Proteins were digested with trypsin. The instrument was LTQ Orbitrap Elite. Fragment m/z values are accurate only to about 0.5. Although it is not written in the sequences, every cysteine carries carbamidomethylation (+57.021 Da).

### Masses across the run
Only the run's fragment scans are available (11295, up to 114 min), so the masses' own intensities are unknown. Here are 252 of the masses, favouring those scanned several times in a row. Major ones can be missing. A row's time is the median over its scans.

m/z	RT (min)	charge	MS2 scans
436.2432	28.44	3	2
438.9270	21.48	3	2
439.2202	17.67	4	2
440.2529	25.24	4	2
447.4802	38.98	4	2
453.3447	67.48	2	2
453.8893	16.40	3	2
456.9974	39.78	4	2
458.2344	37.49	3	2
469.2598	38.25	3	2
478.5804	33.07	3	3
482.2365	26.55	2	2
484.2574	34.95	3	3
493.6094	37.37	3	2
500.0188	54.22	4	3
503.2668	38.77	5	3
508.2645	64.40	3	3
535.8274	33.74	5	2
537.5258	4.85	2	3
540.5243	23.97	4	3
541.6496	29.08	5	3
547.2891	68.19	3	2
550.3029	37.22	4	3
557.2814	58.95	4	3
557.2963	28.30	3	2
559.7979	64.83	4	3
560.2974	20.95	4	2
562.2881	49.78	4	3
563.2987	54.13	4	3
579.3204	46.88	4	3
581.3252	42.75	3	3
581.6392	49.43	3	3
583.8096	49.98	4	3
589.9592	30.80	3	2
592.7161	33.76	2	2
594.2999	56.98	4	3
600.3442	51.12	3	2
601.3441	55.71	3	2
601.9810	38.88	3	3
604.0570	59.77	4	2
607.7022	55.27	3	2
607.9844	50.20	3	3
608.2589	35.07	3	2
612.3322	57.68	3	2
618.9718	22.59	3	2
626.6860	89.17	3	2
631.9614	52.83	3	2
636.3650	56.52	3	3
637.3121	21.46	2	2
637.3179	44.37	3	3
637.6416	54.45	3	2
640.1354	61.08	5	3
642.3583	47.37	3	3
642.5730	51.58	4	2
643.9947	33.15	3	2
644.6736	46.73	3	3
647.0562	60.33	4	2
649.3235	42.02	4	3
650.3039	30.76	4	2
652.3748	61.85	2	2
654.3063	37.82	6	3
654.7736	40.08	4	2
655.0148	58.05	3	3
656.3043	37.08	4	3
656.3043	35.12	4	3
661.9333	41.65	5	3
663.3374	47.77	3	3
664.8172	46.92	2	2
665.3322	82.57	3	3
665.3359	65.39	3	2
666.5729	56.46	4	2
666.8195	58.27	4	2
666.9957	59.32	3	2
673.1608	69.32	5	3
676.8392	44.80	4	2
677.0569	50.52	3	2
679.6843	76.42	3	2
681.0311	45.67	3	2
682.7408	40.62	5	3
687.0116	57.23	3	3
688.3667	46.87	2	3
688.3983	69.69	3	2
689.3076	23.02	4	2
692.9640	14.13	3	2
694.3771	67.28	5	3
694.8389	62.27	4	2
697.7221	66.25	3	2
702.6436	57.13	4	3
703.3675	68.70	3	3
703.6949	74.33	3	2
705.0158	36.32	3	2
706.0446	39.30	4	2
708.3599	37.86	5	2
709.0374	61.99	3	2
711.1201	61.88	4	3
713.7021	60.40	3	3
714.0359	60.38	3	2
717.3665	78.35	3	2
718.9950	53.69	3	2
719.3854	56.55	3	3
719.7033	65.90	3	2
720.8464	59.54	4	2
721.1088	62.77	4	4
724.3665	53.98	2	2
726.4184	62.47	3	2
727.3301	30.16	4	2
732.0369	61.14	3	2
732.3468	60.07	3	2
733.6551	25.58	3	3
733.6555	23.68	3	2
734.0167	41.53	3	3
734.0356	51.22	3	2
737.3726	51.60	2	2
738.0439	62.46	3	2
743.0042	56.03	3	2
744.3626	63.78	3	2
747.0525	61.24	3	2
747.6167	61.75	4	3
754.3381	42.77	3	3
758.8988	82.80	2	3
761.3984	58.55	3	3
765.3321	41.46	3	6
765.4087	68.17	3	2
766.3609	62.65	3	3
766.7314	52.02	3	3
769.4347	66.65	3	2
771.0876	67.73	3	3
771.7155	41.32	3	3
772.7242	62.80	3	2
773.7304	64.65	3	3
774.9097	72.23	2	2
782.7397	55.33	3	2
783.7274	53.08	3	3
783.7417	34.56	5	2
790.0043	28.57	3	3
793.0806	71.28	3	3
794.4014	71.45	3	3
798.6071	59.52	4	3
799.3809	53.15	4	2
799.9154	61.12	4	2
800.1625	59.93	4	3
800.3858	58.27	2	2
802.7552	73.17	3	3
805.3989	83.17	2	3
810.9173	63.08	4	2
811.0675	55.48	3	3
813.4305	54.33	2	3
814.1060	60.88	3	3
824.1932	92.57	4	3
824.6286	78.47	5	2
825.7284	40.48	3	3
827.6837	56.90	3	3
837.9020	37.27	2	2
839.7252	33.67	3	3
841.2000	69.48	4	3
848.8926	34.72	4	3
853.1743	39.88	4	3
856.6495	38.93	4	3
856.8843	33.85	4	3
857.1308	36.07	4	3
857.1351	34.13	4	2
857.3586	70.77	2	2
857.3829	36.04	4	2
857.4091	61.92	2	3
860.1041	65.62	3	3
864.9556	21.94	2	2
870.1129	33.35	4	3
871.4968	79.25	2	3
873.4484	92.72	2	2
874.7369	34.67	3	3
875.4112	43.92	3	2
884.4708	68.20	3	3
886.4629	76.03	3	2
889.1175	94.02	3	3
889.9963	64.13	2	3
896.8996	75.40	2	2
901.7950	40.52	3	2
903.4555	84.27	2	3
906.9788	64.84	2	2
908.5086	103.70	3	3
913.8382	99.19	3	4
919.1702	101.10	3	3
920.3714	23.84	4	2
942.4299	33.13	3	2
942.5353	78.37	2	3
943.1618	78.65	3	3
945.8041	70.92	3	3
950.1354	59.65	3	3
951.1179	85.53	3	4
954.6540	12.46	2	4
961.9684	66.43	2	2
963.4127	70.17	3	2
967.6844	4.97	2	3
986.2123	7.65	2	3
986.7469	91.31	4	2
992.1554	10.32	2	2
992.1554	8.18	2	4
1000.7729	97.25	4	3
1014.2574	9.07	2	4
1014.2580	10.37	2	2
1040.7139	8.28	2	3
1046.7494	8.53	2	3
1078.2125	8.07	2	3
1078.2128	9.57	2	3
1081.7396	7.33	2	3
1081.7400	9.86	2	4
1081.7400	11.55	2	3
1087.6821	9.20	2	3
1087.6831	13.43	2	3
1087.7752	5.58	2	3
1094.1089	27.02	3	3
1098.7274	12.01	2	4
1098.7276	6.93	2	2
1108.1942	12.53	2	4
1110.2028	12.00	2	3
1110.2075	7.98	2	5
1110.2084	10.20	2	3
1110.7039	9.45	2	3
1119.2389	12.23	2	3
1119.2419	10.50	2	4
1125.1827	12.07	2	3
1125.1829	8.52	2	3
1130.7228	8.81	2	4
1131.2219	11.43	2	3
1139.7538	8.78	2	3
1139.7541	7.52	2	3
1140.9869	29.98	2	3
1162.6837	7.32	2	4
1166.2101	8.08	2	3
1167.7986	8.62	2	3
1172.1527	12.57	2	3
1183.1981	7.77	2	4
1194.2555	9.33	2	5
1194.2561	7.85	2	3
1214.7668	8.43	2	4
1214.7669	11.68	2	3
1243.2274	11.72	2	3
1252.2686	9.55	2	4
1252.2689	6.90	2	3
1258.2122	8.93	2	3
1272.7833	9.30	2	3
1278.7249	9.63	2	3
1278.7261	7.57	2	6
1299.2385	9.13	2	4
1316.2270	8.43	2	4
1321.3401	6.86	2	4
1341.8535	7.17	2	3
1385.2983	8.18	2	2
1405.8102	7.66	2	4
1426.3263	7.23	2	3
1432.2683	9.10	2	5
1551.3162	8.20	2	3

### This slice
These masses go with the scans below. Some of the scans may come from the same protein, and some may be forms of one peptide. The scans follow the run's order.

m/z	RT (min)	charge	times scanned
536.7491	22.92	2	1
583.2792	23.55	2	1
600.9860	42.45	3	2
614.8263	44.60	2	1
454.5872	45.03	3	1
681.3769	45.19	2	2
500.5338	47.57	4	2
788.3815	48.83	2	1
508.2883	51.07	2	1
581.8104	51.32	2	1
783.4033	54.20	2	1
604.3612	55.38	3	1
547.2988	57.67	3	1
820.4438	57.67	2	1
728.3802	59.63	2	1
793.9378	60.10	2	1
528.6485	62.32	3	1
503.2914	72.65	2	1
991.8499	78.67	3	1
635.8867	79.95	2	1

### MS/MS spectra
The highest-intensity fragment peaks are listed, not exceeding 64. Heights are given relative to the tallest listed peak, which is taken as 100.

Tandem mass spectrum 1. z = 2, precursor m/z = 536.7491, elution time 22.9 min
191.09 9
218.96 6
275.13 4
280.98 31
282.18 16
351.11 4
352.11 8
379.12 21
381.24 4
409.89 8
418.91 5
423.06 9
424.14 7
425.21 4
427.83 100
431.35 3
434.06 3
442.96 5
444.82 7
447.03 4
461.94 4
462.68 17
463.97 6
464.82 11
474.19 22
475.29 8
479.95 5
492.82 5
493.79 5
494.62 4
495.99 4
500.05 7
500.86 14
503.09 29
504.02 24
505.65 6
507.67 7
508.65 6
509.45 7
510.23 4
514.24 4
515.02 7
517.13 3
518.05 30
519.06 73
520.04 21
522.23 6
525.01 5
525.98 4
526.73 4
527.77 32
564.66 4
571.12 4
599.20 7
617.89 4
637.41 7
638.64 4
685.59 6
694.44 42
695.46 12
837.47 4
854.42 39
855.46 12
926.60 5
Possible sequences: {"FACGYAQGAK": "confident"}
Assigned peaks: 191.09 a2 | 275.13 y3 | 351.11 a3 | 379.12 b3 | 427.83 y8++ | 474.19 y5 | 475.29 y5 iso1 | 527.77 precursor-H2O++ | 599.20 b5 | 637.41 y6 | 694.44 y7 | 695.46 y7 iso1 | 854.42 y8 | 926.60 b9

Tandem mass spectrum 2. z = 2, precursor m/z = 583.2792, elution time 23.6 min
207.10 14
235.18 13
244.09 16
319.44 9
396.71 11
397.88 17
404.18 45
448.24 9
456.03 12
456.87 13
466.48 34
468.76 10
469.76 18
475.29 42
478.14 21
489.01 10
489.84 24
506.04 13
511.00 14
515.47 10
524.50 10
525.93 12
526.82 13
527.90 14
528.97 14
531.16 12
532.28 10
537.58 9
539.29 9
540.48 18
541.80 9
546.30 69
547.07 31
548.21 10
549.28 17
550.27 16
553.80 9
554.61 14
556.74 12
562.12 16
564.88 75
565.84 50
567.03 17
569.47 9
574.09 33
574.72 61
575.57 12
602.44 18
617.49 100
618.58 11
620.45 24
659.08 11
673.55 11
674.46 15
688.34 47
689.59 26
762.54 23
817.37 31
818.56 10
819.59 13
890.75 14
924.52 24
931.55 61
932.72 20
Possible sequences: {"SFNEAAAAGAEK": "confident"}
Assigned peaks: 207.10 a2 | 235.18 b2 | 404.18 y4 | 466.48 y10++ | 475.29 y5 | 478.14 b4 | 531.16 b5-H2O | 546.30 y6 | 549.28 b5 | 574.72 precursor-H2O++ | 617.49 y7 | 618.58 y7 iso1 | 620.45 b6 | 688.34 y8 | 762.54 b8 | 817.37 y9 | 818.56 y9 iso1 | 931.55 y10 | 932.72 y10 iso1

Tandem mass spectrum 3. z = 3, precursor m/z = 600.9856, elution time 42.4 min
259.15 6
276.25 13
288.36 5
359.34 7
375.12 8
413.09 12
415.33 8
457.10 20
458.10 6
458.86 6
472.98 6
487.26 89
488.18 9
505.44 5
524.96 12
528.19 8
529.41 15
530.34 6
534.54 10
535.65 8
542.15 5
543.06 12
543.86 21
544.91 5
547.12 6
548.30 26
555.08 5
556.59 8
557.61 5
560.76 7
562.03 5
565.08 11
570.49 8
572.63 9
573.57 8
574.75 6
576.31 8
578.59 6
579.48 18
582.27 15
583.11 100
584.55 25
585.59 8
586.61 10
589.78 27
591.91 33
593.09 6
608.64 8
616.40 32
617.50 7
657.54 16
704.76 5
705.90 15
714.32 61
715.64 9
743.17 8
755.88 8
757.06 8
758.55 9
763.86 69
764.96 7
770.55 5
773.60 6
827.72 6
Possible sequences: {"M[Oxidation]QVLVRDNNVEQALR": "confident"}
Assigned peaks: 259.15 b2-NH3 | 276.25 b2 | 288.36 y2 | 359.34 y3 | 375.12 b3 | 415.33 y7++ | 487.26 y4 | 543.86 b9++ | 584.55 b10-H2O++ | 616.40 y5 | 617.50 y5 iso1 | 657.54 y11++ | 714.32 y12++ | 715.64 y6 | 763.86 y13++ | 827.72 y14++

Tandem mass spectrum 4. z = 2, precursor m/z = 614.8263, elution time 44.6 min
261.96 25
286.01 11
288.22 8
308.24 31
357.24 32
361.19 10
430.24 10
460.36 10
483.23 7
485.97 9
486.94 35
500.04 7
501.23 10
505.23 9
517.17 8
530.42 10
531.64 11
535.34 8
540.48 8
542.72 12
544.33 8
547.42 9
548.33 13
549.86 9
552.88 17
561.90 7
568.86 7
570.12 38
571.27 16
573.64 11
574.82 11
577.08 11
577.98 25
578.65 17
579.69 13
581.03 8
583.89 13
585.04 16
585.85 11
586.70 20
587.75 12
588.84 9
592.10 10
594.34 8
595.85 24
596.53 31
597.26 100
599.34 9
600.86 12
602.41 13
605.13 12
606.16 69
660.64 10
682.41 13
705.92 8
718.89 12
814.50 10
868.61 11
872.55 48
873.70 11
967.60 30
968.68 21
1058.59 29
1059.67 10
Possible sequences: {"AVDAPDISVVKD": "confident"}
Assigned peaks: 357.24 b4 | 361.19 y3 | 460.36 y4 | 547.42 y5 | 606.16 precursor-H2O++ | 682.41 b7 | 868.61 b9 | 872.55 y8 | 873.70 y8 iso1 | 967.60 b10 | 968.68 b10 iso1 | 1058.59 y10 | 1059.67 y10 iso1

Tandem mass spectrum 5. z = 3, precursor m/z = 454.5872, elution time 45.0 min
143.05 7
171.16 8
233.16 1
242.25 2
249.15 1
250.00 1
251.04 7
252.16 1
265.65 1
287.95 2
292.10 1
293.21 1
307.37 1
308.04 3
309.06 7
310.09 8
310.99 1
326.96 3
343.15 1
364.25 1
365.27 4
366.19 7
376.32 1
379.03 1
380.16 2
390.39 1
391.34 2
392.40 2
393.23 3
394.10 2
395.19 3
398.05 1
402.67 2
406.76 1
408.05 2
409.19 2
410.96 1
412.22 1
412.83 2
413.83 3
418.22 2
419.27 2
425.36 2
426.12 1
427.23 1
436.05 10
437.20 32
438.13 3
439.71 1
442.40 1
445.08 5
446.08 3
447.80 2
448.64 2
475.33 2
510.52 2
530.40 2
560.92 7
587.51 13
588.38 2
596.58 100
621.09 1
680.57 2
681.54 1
Possible sequences: {"GIATAVFGDPSKAK": "fairly confident"}
Assigned peaks: 143.05 a2 | 171.16 b2 | 425.36 y8++ | 436.05 y13+++ | 510.52 y10++ | 560.92 y11++ | 587.51 y12-H2O++ | 596.58 y12++

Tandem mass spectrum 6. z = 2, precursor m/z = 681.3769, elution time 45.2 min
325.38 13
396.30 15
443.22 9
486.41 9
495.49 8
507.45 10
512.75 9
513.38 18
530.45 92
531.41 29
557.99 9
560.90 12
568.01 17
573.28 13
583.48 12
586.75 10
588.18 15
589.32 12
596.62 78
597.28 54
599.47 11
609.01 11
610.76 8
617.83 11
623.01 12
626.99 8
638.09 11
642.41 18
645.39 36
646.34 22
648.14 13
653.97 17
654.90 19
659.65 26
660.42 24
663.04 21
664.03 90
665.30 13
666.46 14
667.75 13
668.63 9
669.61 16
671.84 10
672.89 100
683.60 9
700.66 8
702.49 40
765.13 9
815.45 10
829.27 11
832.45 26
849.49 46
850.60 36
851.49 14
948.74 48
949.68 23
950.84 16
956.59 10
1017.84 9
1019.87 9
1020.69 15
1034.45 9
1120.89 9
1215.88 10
Possible sequences: {"GIATAVFGDPSKAK": "confident"}
Assigned peaks: 396.30 b5-H2O | 513.38 b6 | 530.45 y5 | 531.41 y5 iso1 | 560.90 y11++ | 596.62 y12++ | 642.41 b7-H2O | 645.39 y6 | 702.49 y7 | 832.45 b9 | 849.49 y8 | 948.74 y9 | 949.68 y9 iso1

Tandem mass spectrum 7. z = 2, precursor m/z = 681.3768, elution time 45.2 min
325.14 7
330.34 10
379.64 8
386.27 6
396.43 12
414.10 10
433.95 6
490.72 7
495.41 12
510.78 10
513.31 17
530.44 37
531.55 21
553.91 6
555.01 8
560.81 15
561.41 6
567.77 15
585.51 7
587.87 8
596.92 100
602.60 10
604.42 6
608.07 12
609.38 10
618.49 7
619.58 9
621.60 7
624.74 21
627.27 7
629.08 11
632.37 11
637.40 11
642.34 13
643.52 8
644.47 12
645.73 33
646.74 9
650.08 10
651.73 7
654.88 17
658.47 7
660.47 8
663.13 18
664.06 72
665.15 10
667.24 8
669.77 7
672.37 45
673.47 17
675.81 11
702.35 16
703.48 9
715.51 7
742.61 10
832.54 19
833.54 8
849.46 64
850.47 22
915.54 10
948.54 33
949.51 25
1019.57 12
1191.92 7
Same precursor as scan 6 and at about the same time. Recurring here: scan 6's b6, y5, y7, y8, y9 and y11++.
Possible sequences: {"GIATAVFGDPSKAK": "confident"}
Assigned peaks: 325.14 b4-H2O | 386.27 a5 | 495.41 b6-H2O | 513.31 b6 | 530.44 y5 | 560.81 y11++ | 627.27 y6-H2O | 632.37 a7 | 642.34 b7-H2O | 660.47 b7 | 672.37 precursor-H2O++ | 702.35 y7 | 703.48 y7 iso1 | 849.46 y8 | 850.47 y8 iso1 | 948.54 y9 | 949.51 y9 iso1 | 1019.57 y10

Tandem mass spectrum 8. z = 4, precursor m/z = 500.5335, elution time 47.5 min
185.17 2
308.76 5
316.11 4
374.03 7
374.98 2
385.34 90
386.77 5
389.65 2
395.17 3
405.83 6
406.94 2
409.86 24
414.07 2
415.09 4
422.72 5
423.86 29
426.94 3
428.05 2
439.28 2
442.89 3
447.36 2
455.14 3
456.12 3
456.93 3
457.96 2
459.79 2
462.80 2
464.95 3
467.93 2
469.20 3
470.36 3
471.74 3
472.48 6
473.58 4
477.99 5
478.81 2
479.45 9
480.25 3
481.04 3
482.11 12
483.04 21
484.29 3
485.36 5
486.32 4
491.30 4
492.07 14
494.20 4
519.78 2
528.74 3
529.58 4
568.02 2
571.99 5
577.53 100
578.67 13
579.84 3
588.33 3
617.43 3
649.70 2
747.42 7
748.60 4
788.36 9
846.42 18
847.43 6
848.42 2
Possible sequences: {"YVRVNDVPVLVEPSTRR": "confident"}
Assigned peaks: 385.34 y10+++ | 423.86 b7++ | 479.45 y8++ | 577.53 y10++ | 747.42 b6 | 748.60 b6 iso1 | 846.42 b7 | 847.43 b7 iso1

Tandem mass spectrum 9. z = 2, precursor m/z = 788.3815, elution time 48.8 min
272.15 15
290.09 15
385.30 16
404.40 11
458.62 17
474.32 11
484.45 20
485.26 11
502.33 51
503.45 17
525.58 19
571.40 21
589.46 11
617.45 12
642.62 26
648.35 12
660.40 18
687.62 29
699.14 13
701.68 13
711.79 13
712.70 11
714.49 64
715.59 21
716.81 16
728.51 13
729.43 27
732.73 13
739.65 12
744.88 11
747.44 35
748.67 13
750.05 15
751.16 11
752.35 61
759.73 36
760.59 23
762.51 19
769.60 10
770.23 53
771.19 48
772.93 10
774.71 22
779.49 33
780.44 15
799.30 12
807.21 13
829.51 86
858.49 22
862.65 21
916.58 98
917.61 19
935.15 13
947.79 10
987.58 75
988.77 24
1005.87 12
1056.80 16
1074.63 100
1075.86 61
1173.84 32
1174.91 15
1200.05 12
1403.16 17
Possible sequences: {"DSSLVSASDPEELAR": "confident"}
Assigned peaks: 272.15 b3-H2O | 290.09 b3 | 385.30 b4-H2O | 474.32 a5 | 502.33 b5 | 503.45 b5 iso1 | 571.40 b6-H2O | 589.46 b6 | 617.45 y5 | 660.40 b7 | 687.62 y13++ | 714.49 y6 | 715.59 y6 iso1 | 729.43 b8-H2O | 747.44 b8 | 779.49 precursor-H2O++ | 829.51 y7 | 916.58 y8 | 917.61 y8 iso1 | 987.58 y9 | 988.77 y9 iso1 | 1074.63 y10 | 1173.84 y11 | 1174.91 y11 iso1

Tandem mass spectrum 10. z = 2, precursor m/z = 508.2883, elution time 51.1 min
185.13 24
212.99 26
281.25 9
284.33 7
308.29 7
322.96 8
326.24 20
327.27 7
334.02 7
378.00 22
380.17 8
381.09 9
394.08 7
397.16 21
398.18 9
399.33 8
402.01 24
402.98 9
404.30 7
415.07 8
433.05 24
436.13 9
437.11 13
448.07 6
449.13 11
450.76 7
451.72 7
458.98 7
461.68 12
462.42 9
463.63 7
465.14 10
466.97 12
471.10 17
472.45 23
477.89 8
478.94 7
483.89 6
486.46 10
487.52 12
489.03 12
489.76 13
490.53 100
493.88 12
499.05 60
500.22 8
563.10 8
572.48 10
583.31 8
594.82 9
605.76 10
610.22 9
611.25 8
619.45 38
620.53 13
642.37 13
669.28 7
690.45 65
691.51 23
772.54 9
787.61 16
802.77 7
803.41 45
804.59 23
Possible sequences: {"VLIAWNGSR": "confident"}
Assigned peaks: 185.13 a2 | 212.99 b2 | 308.29 b3-H2O | 326.24 b3 | 397.16 b4 | 415.07 y4-H2O | 433.05 y4 | 458.98 y8++ | 499.05 precursor-H2O++ | 583.31 b5 | 619.45 y5 | 620.53 y5 iso1 | 690.45 y6 | 691.51 y6 iso1 | 803.41 y7 | 804.59 y7 iso1

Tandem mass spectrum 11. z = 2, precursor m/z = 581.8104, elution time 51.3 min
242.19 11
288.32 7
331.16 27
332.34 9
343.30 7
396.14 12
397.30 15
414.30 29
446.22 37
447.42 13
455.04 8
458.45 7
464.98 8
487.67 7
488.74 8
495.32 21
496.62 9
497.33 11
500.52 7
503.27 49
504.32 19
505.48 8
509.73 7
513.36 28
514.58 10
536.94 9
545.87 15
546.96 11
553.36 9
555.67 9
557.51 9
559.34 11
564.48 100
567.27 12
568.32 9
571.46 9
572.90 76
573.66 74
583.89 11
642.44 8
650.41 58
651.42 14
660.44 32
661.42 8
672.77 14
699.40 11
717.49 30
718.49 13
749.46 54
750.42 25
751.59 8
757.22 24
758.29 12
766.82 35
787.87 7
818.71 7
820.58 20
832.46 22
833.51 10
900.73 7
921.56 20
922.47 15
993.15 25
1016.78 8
Relative to scan 7, the neutral mass is about 199.13 Da lighter. Shared peaks include scan 7's b6 and b7. Moved by the same mass: that scan's y5 to 331.16 (y3 here), y7 to 503.27 (y5 here), y8 to 650.41 (y6 here), y9 to 749.46 (y7 here), y10 to 820.58 (y8 here).
Possible sequences: {"GIATAVFGDPSK": "confident"}
Assigned peaks: 242.19 b3 | 331.16 y3 | 343.30 b4 | 414.30 b5 | 446.22 y4 | 447.42 y4 iso1 | 495.32 b6-H2O | 503.27 y5 | 504.32 y5 iso1 | 513.36 b6 | 553.36 y11++ | 572.90 precursor-H2O++ | 642.44 b7-H2O | 650.41 y6 | 651.42 y6 iso1 | 660.44 b7 | 661.42 b7 iso1 | 699.40 b8-H2O | 717.49 b8 | 718.49 b8 iso1 | 749.46 y7 | 750.42 y7 iso1 | 820.58 y8 | 832.46 b9 | 833.51 b9 iso1 | 921.56 y9

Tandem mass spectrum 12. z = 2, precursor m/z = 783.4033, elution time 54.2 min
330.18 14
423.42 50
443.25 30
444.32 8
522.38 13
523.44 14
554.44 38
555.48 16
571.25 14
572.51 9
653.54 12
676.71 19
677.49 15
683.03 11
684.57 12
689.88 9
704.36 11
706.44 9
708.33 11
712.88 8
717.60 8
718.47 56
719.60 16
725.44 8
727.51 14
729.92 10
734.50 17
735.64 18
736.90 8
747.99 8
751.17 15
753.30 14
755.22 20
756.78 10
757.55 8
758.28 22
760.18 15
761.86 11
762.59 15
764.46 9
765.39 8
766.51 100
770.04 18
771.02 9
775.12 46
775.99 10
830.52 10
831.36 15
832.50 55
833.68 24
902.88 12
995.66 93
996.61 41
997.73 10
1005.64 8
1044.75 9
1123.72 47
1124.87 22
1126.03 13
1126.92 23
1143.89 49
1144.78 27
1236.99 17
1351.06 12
Possible sequences: {"TNNLQYNPVVFEK": "confident"}
Assigned peaks: 330.18 b3 | 423.42 y3 | 443.25 b4 | 444.32 b4 iso1 | 522.38 y4 | 554.44 b5-NH3 | 555.48 b5-NH3 iso1 | 571.25 b5 | 718.47 y6 | 719.60 y6 iso1 | 734.50 b6 | 830.52 b7-H2O | 832.50 y7 | 833.68 y7 iso1 | 995.66 y8 | 996.61 y8 iso1 | 1044.75 b9 | 1123.72 y9 | 1124.87 y9 iso1 | 1143.89 b10 | 1144.78 b10 iso1 | 1236.99 y10 | 1351.06 y11

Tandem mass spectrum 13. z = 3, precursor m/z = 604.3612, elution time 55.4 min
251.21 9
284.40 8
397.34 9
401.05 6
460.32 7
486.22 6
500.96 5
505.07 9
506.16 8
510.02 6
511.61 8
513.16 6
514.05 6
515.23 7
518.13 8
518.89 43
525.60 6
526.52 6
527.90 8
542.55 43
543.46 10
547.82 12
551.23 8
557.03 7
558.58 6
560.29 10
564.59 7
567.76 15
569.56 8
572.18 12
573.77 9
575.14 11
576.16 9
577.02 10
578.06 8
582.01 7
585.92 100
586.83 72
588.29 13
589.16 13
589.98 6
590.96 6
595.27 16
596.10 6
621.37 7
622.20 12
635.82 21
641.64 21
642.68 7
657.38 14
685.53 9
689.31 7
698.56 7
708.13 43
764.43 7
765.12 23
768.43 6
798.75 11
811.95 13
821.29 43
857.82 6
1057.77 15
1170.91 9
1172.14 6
Possible sequences: {"GILITASDTKGIVPAVQK": "confident"}
Assigned peaks: 284.40 b3 | 397.34 b4 | 500.96 b10++ | 542.55 y5 | 543.46 y5 iso1 | 569.56 b6 | 577.02 b12-H2O++ | 622.20 y12++ | 635.82 b13++ | 641.64 y6 | 642.68 y6 iso1 | 657.38 y13++ | 708.13 y14++ | 821.29 y16++ | 1057.77 b11 | 1170.91 b12

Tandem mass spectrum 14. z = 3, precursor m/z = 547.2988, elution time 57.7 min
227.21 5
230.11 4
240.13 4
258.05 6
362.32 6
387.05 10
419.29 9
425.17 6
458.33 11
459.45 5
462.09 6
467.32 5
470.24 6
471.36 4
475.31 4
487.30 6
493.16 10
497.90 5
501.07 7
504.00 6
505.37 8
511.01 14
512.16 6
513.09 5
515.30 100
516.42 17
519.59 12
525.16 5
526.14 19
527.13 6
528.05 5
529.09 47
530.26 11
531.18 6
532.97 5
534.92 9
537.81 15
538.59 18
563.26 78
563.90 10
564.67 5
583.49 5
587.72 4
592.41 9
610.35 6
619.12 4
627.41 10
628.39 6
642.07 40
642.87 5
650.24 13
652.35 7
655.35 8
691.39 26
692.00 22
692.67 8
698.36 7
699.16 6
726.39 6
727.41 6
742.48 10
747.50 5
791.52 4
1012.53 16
Possible sequences: {"LLDQGQAGDNIGALVR": "confident"}
Assigned peaks: 227.21 b2 | 458.33 y4 | 470.24 b4 | 493.16 y10++ | 515.30 y5 | 516.42 y5 iso1 | 563.26 b11++ | 627.41 b13++ | 650.24 y13++ | 655.35 b6 | 726.39 b7 | 742.48 y7 | 1012.53 b10

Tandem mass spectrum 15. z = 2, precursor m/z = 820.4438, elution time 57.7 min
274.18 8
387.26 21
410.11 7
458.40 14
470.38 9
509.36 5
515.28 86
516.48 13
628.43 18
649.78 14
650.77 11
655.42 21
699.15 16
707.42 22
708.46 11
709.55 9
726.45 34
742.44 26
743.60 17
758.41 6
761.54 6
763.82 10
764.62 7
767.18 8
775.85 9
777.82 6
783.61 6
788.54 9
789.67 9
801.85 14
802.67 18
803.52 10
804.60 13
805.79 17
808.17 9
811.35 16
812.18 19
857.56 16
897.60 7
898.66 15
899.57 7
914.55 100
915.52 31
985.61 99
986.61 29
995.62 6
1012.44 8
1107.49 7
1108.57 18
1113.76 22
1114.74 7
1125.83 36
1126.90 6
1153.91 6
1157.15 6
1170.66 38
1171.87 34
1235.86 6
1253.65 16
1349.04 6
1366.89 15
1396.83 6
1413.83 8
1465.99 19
Same neutral mass as scan 14, in a different charge state and at about the same time. Recurring here: scan 14's b4, b6, b7, b10, y4, y5 and y7.
Possible sequences: {"LLDQGQAGDNIGALVR": "confident"}
Assigned peaks: 274.18 y2 | 387.26 y3 | 458.40 y4 | 470.38 b4 | 509.36 b5-H2O | 515.28 y5 | 516.48 y5 iso1 | 628.43 y6 | 655.42 b6 | 707.42 y14++ | 726.45 b7 | 742.44 y7 | 783.61 b8 | 811.35 precursor-H2O++ | 857.56 y8 | 897.60 y9-NH3 | 914.55 y9 | 915.52 y9 iso1 | 985.61 y10 | 986.61 y10 iso1 | 995.62 b10-NH3 | 1012.44 b10 | 1107.49 b11-H2O | 1108.57 b11-NH3 | 1113.76 y11 | 1114.74 y11 iso1 | 1170.66 y12 | 1253.65 b13 | 1366.89 b14 | 1396.83 y14-NH3 | 1413.83 y14

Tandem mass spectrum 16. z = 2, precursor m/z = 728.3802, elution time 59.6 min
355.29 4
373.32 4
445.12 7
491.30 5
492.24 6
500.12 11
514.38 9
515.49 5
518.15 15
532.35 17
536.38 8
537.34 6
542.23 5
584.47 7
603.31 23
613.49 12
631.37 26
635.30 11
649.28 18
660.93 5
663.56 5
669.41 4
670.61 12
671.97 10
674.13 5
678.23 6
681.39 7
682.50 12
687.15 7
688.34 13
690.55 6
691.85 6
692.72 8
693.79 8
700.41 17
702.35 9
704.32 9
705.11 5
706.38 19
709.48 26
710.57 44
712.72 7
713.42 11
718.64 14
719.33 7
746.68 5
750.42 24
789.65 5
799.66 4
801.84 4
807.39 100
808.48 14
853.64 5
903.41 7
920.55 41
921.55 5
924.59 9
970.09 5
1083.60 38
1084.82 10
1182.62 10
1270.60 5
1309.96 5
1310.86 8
Possible sequences: {"SVSVYIGFAEQGAK": "confident"}
Assigned peaks: 355.29 b4-H2O | 373.32 b4 | 518.15 b5-H2O | 532.35 y5 | 536.38 b5 | 542.23 y10++ | 603.31 y6 | 631.37 b6-H2O | 635.30 y12++ | 649.28 b6 | 688.34 b7-H2O | 706.38 b7 | 719.33 precursor-H2O++ | 750.42 y7 | 807.39 y8 | 808.48 y8 iso1 | 903.41 y9-NH3 | 920.55 y9 | 921.55 y9 iso1 | 924.59 b9 | 1083.60 y10 | 1182.62 y11

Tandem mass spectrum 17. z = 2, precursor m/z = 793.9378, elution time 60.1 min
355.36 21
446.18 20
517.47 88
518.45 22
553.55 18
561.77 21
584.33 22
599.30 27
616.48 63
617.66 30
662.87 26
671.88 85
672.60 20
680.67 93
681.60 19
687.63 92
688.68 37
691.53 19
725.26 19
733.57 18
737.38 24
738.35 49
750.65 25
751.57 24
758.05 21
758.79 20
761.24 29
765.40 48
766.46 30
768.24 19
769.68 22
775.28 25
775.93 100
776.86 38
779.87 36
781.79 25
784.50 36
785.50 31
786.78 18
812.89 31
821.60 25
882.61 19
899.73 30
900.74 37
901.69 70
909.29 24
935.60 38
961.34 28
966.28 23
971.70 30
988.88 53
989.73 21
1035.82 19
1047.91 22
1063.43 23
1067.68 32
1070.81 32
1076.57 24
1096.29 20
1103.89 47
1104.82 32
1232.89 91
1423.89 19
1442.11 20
Possible sequences: {"ILQEDSTLAVADLAK": "confident"}
Assigned peaks: 355.36 b3 | 517.47 y5 | 518.45 y5 iso1 | 599.30 b5 | 616.48 y6 | 617.66 y6 iso1 | 687.63 y7 | 688.68 y7 iso1 | 769.68 b7-H2O | 882.61 b8-H2O | 900.74 b8 | 901.69 y9 | 971.70 b9 | 988.88 y10 | 989.73 y10 iso1 | 1070.81 b10 | 1103.89 y11 | 1104.82 y11 iso1 | 1232.89 y12 | 1423.89 b14-NH3

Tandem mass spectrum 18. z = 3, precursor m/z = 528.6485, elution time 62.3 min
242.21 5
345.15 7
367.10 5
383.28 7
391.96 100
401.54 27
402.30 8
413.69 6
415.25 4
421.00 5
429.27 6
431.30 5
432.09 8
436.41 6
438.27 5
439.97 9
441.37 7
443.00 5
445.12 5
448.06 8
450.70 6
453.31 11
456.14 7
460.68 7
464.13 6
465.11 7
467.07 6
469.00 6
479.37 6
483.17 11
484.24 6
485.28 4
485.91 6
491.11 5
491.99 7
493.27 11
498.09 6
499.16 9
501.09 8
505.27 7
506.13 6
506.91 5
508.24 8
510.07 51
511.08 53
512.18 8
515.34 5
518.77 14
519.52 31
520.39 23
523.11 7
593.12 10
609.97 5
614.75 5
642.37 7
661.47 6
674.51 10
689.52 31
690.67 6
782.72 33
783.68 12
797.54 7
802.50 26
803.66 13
Possible sequences: {"KFGGEAVIPGNIILR": "fairly confident"}
Assigned peaks: 391.96 y7++ | 401.54 y3 | 519.52 b5 | 689.52 b7 | 690.67 b7 iso1 | 782.72 y7 | 783.68 y7 iso1 | 802.50 b8 | 803.66 b8 iso1

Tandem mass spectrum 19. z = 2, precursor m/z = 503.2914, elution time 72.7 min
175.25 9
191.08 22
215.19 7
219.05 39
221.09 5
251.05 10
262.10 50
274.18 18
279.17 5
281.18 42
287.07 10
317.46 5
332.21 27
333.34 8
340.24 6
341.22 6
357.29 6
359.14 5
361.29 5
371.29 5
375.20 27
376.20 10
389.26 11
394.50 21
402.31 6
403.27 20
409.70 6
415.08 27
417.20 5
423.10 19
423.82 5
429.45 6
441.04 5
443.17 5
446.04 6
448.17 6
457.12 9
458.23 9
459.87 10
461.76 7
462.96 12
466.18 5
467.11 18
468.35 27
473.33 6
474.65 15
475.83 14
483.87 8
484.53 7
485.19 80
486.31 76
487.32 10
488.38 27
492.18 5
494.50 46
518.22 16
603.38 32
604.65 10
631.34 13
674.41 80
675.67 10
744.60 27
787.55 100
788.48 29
Possible sequences: {"AFLADILSR": "confident"}
Assigned peaks: 175.25 y1 | 191.08 a2 | 219.05 b2 | 262.10 y2 | 332.21 b3 | 357.29 y3-H2O | 375.20 y3 | 394.50 y7++ | 403.27 b4 | 488.38 y4 | 494.50 precursor-H2O++ | 518.22 b5 | 603.38 y5 | 631.34 b6 | 674.41 y6 | 744.60 b7 | 787.55 y7 | 788.48 y7 iso1

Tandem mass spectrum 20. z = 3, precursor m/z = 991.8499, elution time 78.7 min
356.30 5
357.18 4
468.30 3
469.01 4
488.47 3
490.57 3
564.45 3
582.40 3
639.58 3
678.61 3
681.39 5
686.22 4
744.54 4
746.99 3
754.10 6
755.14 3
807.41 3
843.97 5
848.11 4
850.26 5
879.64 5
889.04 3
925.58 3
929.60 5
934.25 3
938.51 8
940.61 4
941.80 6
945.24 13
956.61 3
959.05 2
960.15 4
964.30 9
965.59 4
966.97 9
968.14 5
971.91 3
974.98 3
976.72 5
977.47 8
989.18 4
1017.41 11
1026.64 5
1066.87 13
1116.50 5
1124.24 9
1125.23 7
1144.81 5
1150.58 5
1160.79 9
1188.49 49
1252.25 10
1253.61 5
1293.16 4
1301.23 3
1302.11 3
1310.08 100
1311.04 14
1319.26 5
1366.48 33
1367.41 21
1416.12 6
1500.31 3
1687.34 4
Possible sequences: {"NQIDQGADVIYAAAGATGIGVLQTAADNKK": "fairly confident"}
Assigned peaks: 356.30 b3 | 582.40 b5-NH3 | 850.26 b18-H2O++ | 941.80 b9 | 1017.41 y21++ | 1066.87 y22++ | 1124.24 y23++ | 1144.81 y11 | 1188.49 y25++ | 1252.25 y26++ | 1310.08 y27++ | 1366.48 y28++ | 1416.12 y14

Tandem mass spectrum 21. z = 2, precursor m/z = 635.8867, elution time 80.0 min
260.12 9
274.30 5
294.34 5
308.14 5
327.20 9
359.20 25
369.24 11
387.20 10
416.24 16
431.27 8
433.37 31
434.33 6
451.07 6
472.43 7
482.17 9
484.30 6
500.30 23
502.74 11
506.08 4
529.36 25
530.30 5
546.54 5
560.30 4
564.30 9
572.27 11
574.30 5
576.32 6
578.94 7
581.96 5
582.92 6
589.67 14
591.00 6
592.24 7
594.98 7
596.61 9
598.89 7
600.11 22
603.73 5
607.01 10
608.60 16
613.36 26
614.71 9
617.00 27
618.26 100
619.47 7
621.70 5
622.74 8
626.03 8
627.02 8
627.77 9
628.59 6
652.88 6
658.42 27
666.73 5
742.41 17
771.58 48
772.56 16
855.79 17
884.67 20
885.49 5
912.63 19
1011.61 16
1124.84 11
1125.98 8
Possible sequences: {"SADLLLEIGVIK": "confident"}
Assigned peaks: 260.12 y2 | 359.20 y3 or a4 | 369.24 b4-H2O | 387.20 b4 | 416.24 y4 | 472.43 a5 | 500.30 b5 | 529.36 y5 | 530.30 y5 iso1 | 613.36 b6 | 627.02 precursor-H2O++ | 658.42 y6 | 742.41 b7 | 771.58 y7 | 772.56 y7 iso1 | 884.67 y8 | 885.49 y8 iso1 | 912.63 b9 | 1011.61 b10

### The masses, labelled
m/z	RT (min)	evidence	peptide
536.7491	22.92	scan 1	FACGYAQGAK
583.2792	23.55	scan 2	SFNEAAAAGAEK
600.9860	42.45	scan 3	M[Oxidation]QVLVRDNNVEQALR
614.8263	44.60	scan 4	AVDAPDISVVKD
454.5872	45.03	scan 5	GIATAVFGDPSKAK
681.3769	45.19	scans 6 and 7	GIATAVFGDPSKAK
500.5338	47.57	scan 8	YVRVNDVPVLVEPSTRR
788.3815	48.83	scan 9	DSSLVSASDPEELAR
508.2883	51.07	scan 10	VLIAWNGSR
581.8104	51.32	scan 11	GIATAVFGDPSK
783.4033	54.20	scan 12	TNNLQYNPVVFEK
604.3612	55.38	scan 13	GILITASDTKGIVPAVQK
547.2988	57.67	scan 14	LLDQGQAGDNIGALVR
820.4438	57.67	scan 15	LLDQGQAGDNIGALVR
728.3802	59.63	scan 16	SVSVYIGFAEQGAK
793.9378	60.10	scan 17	ILQEDSTLAVADLAK
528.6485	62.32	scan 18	KFGGEAVIPGNIILR
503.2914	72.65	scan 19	AFLADILSR
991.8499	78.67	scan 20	NQIDQGADVIYAAAGATGIGVLQTAADNKK
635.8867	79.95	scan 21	SADLLLEIGVIK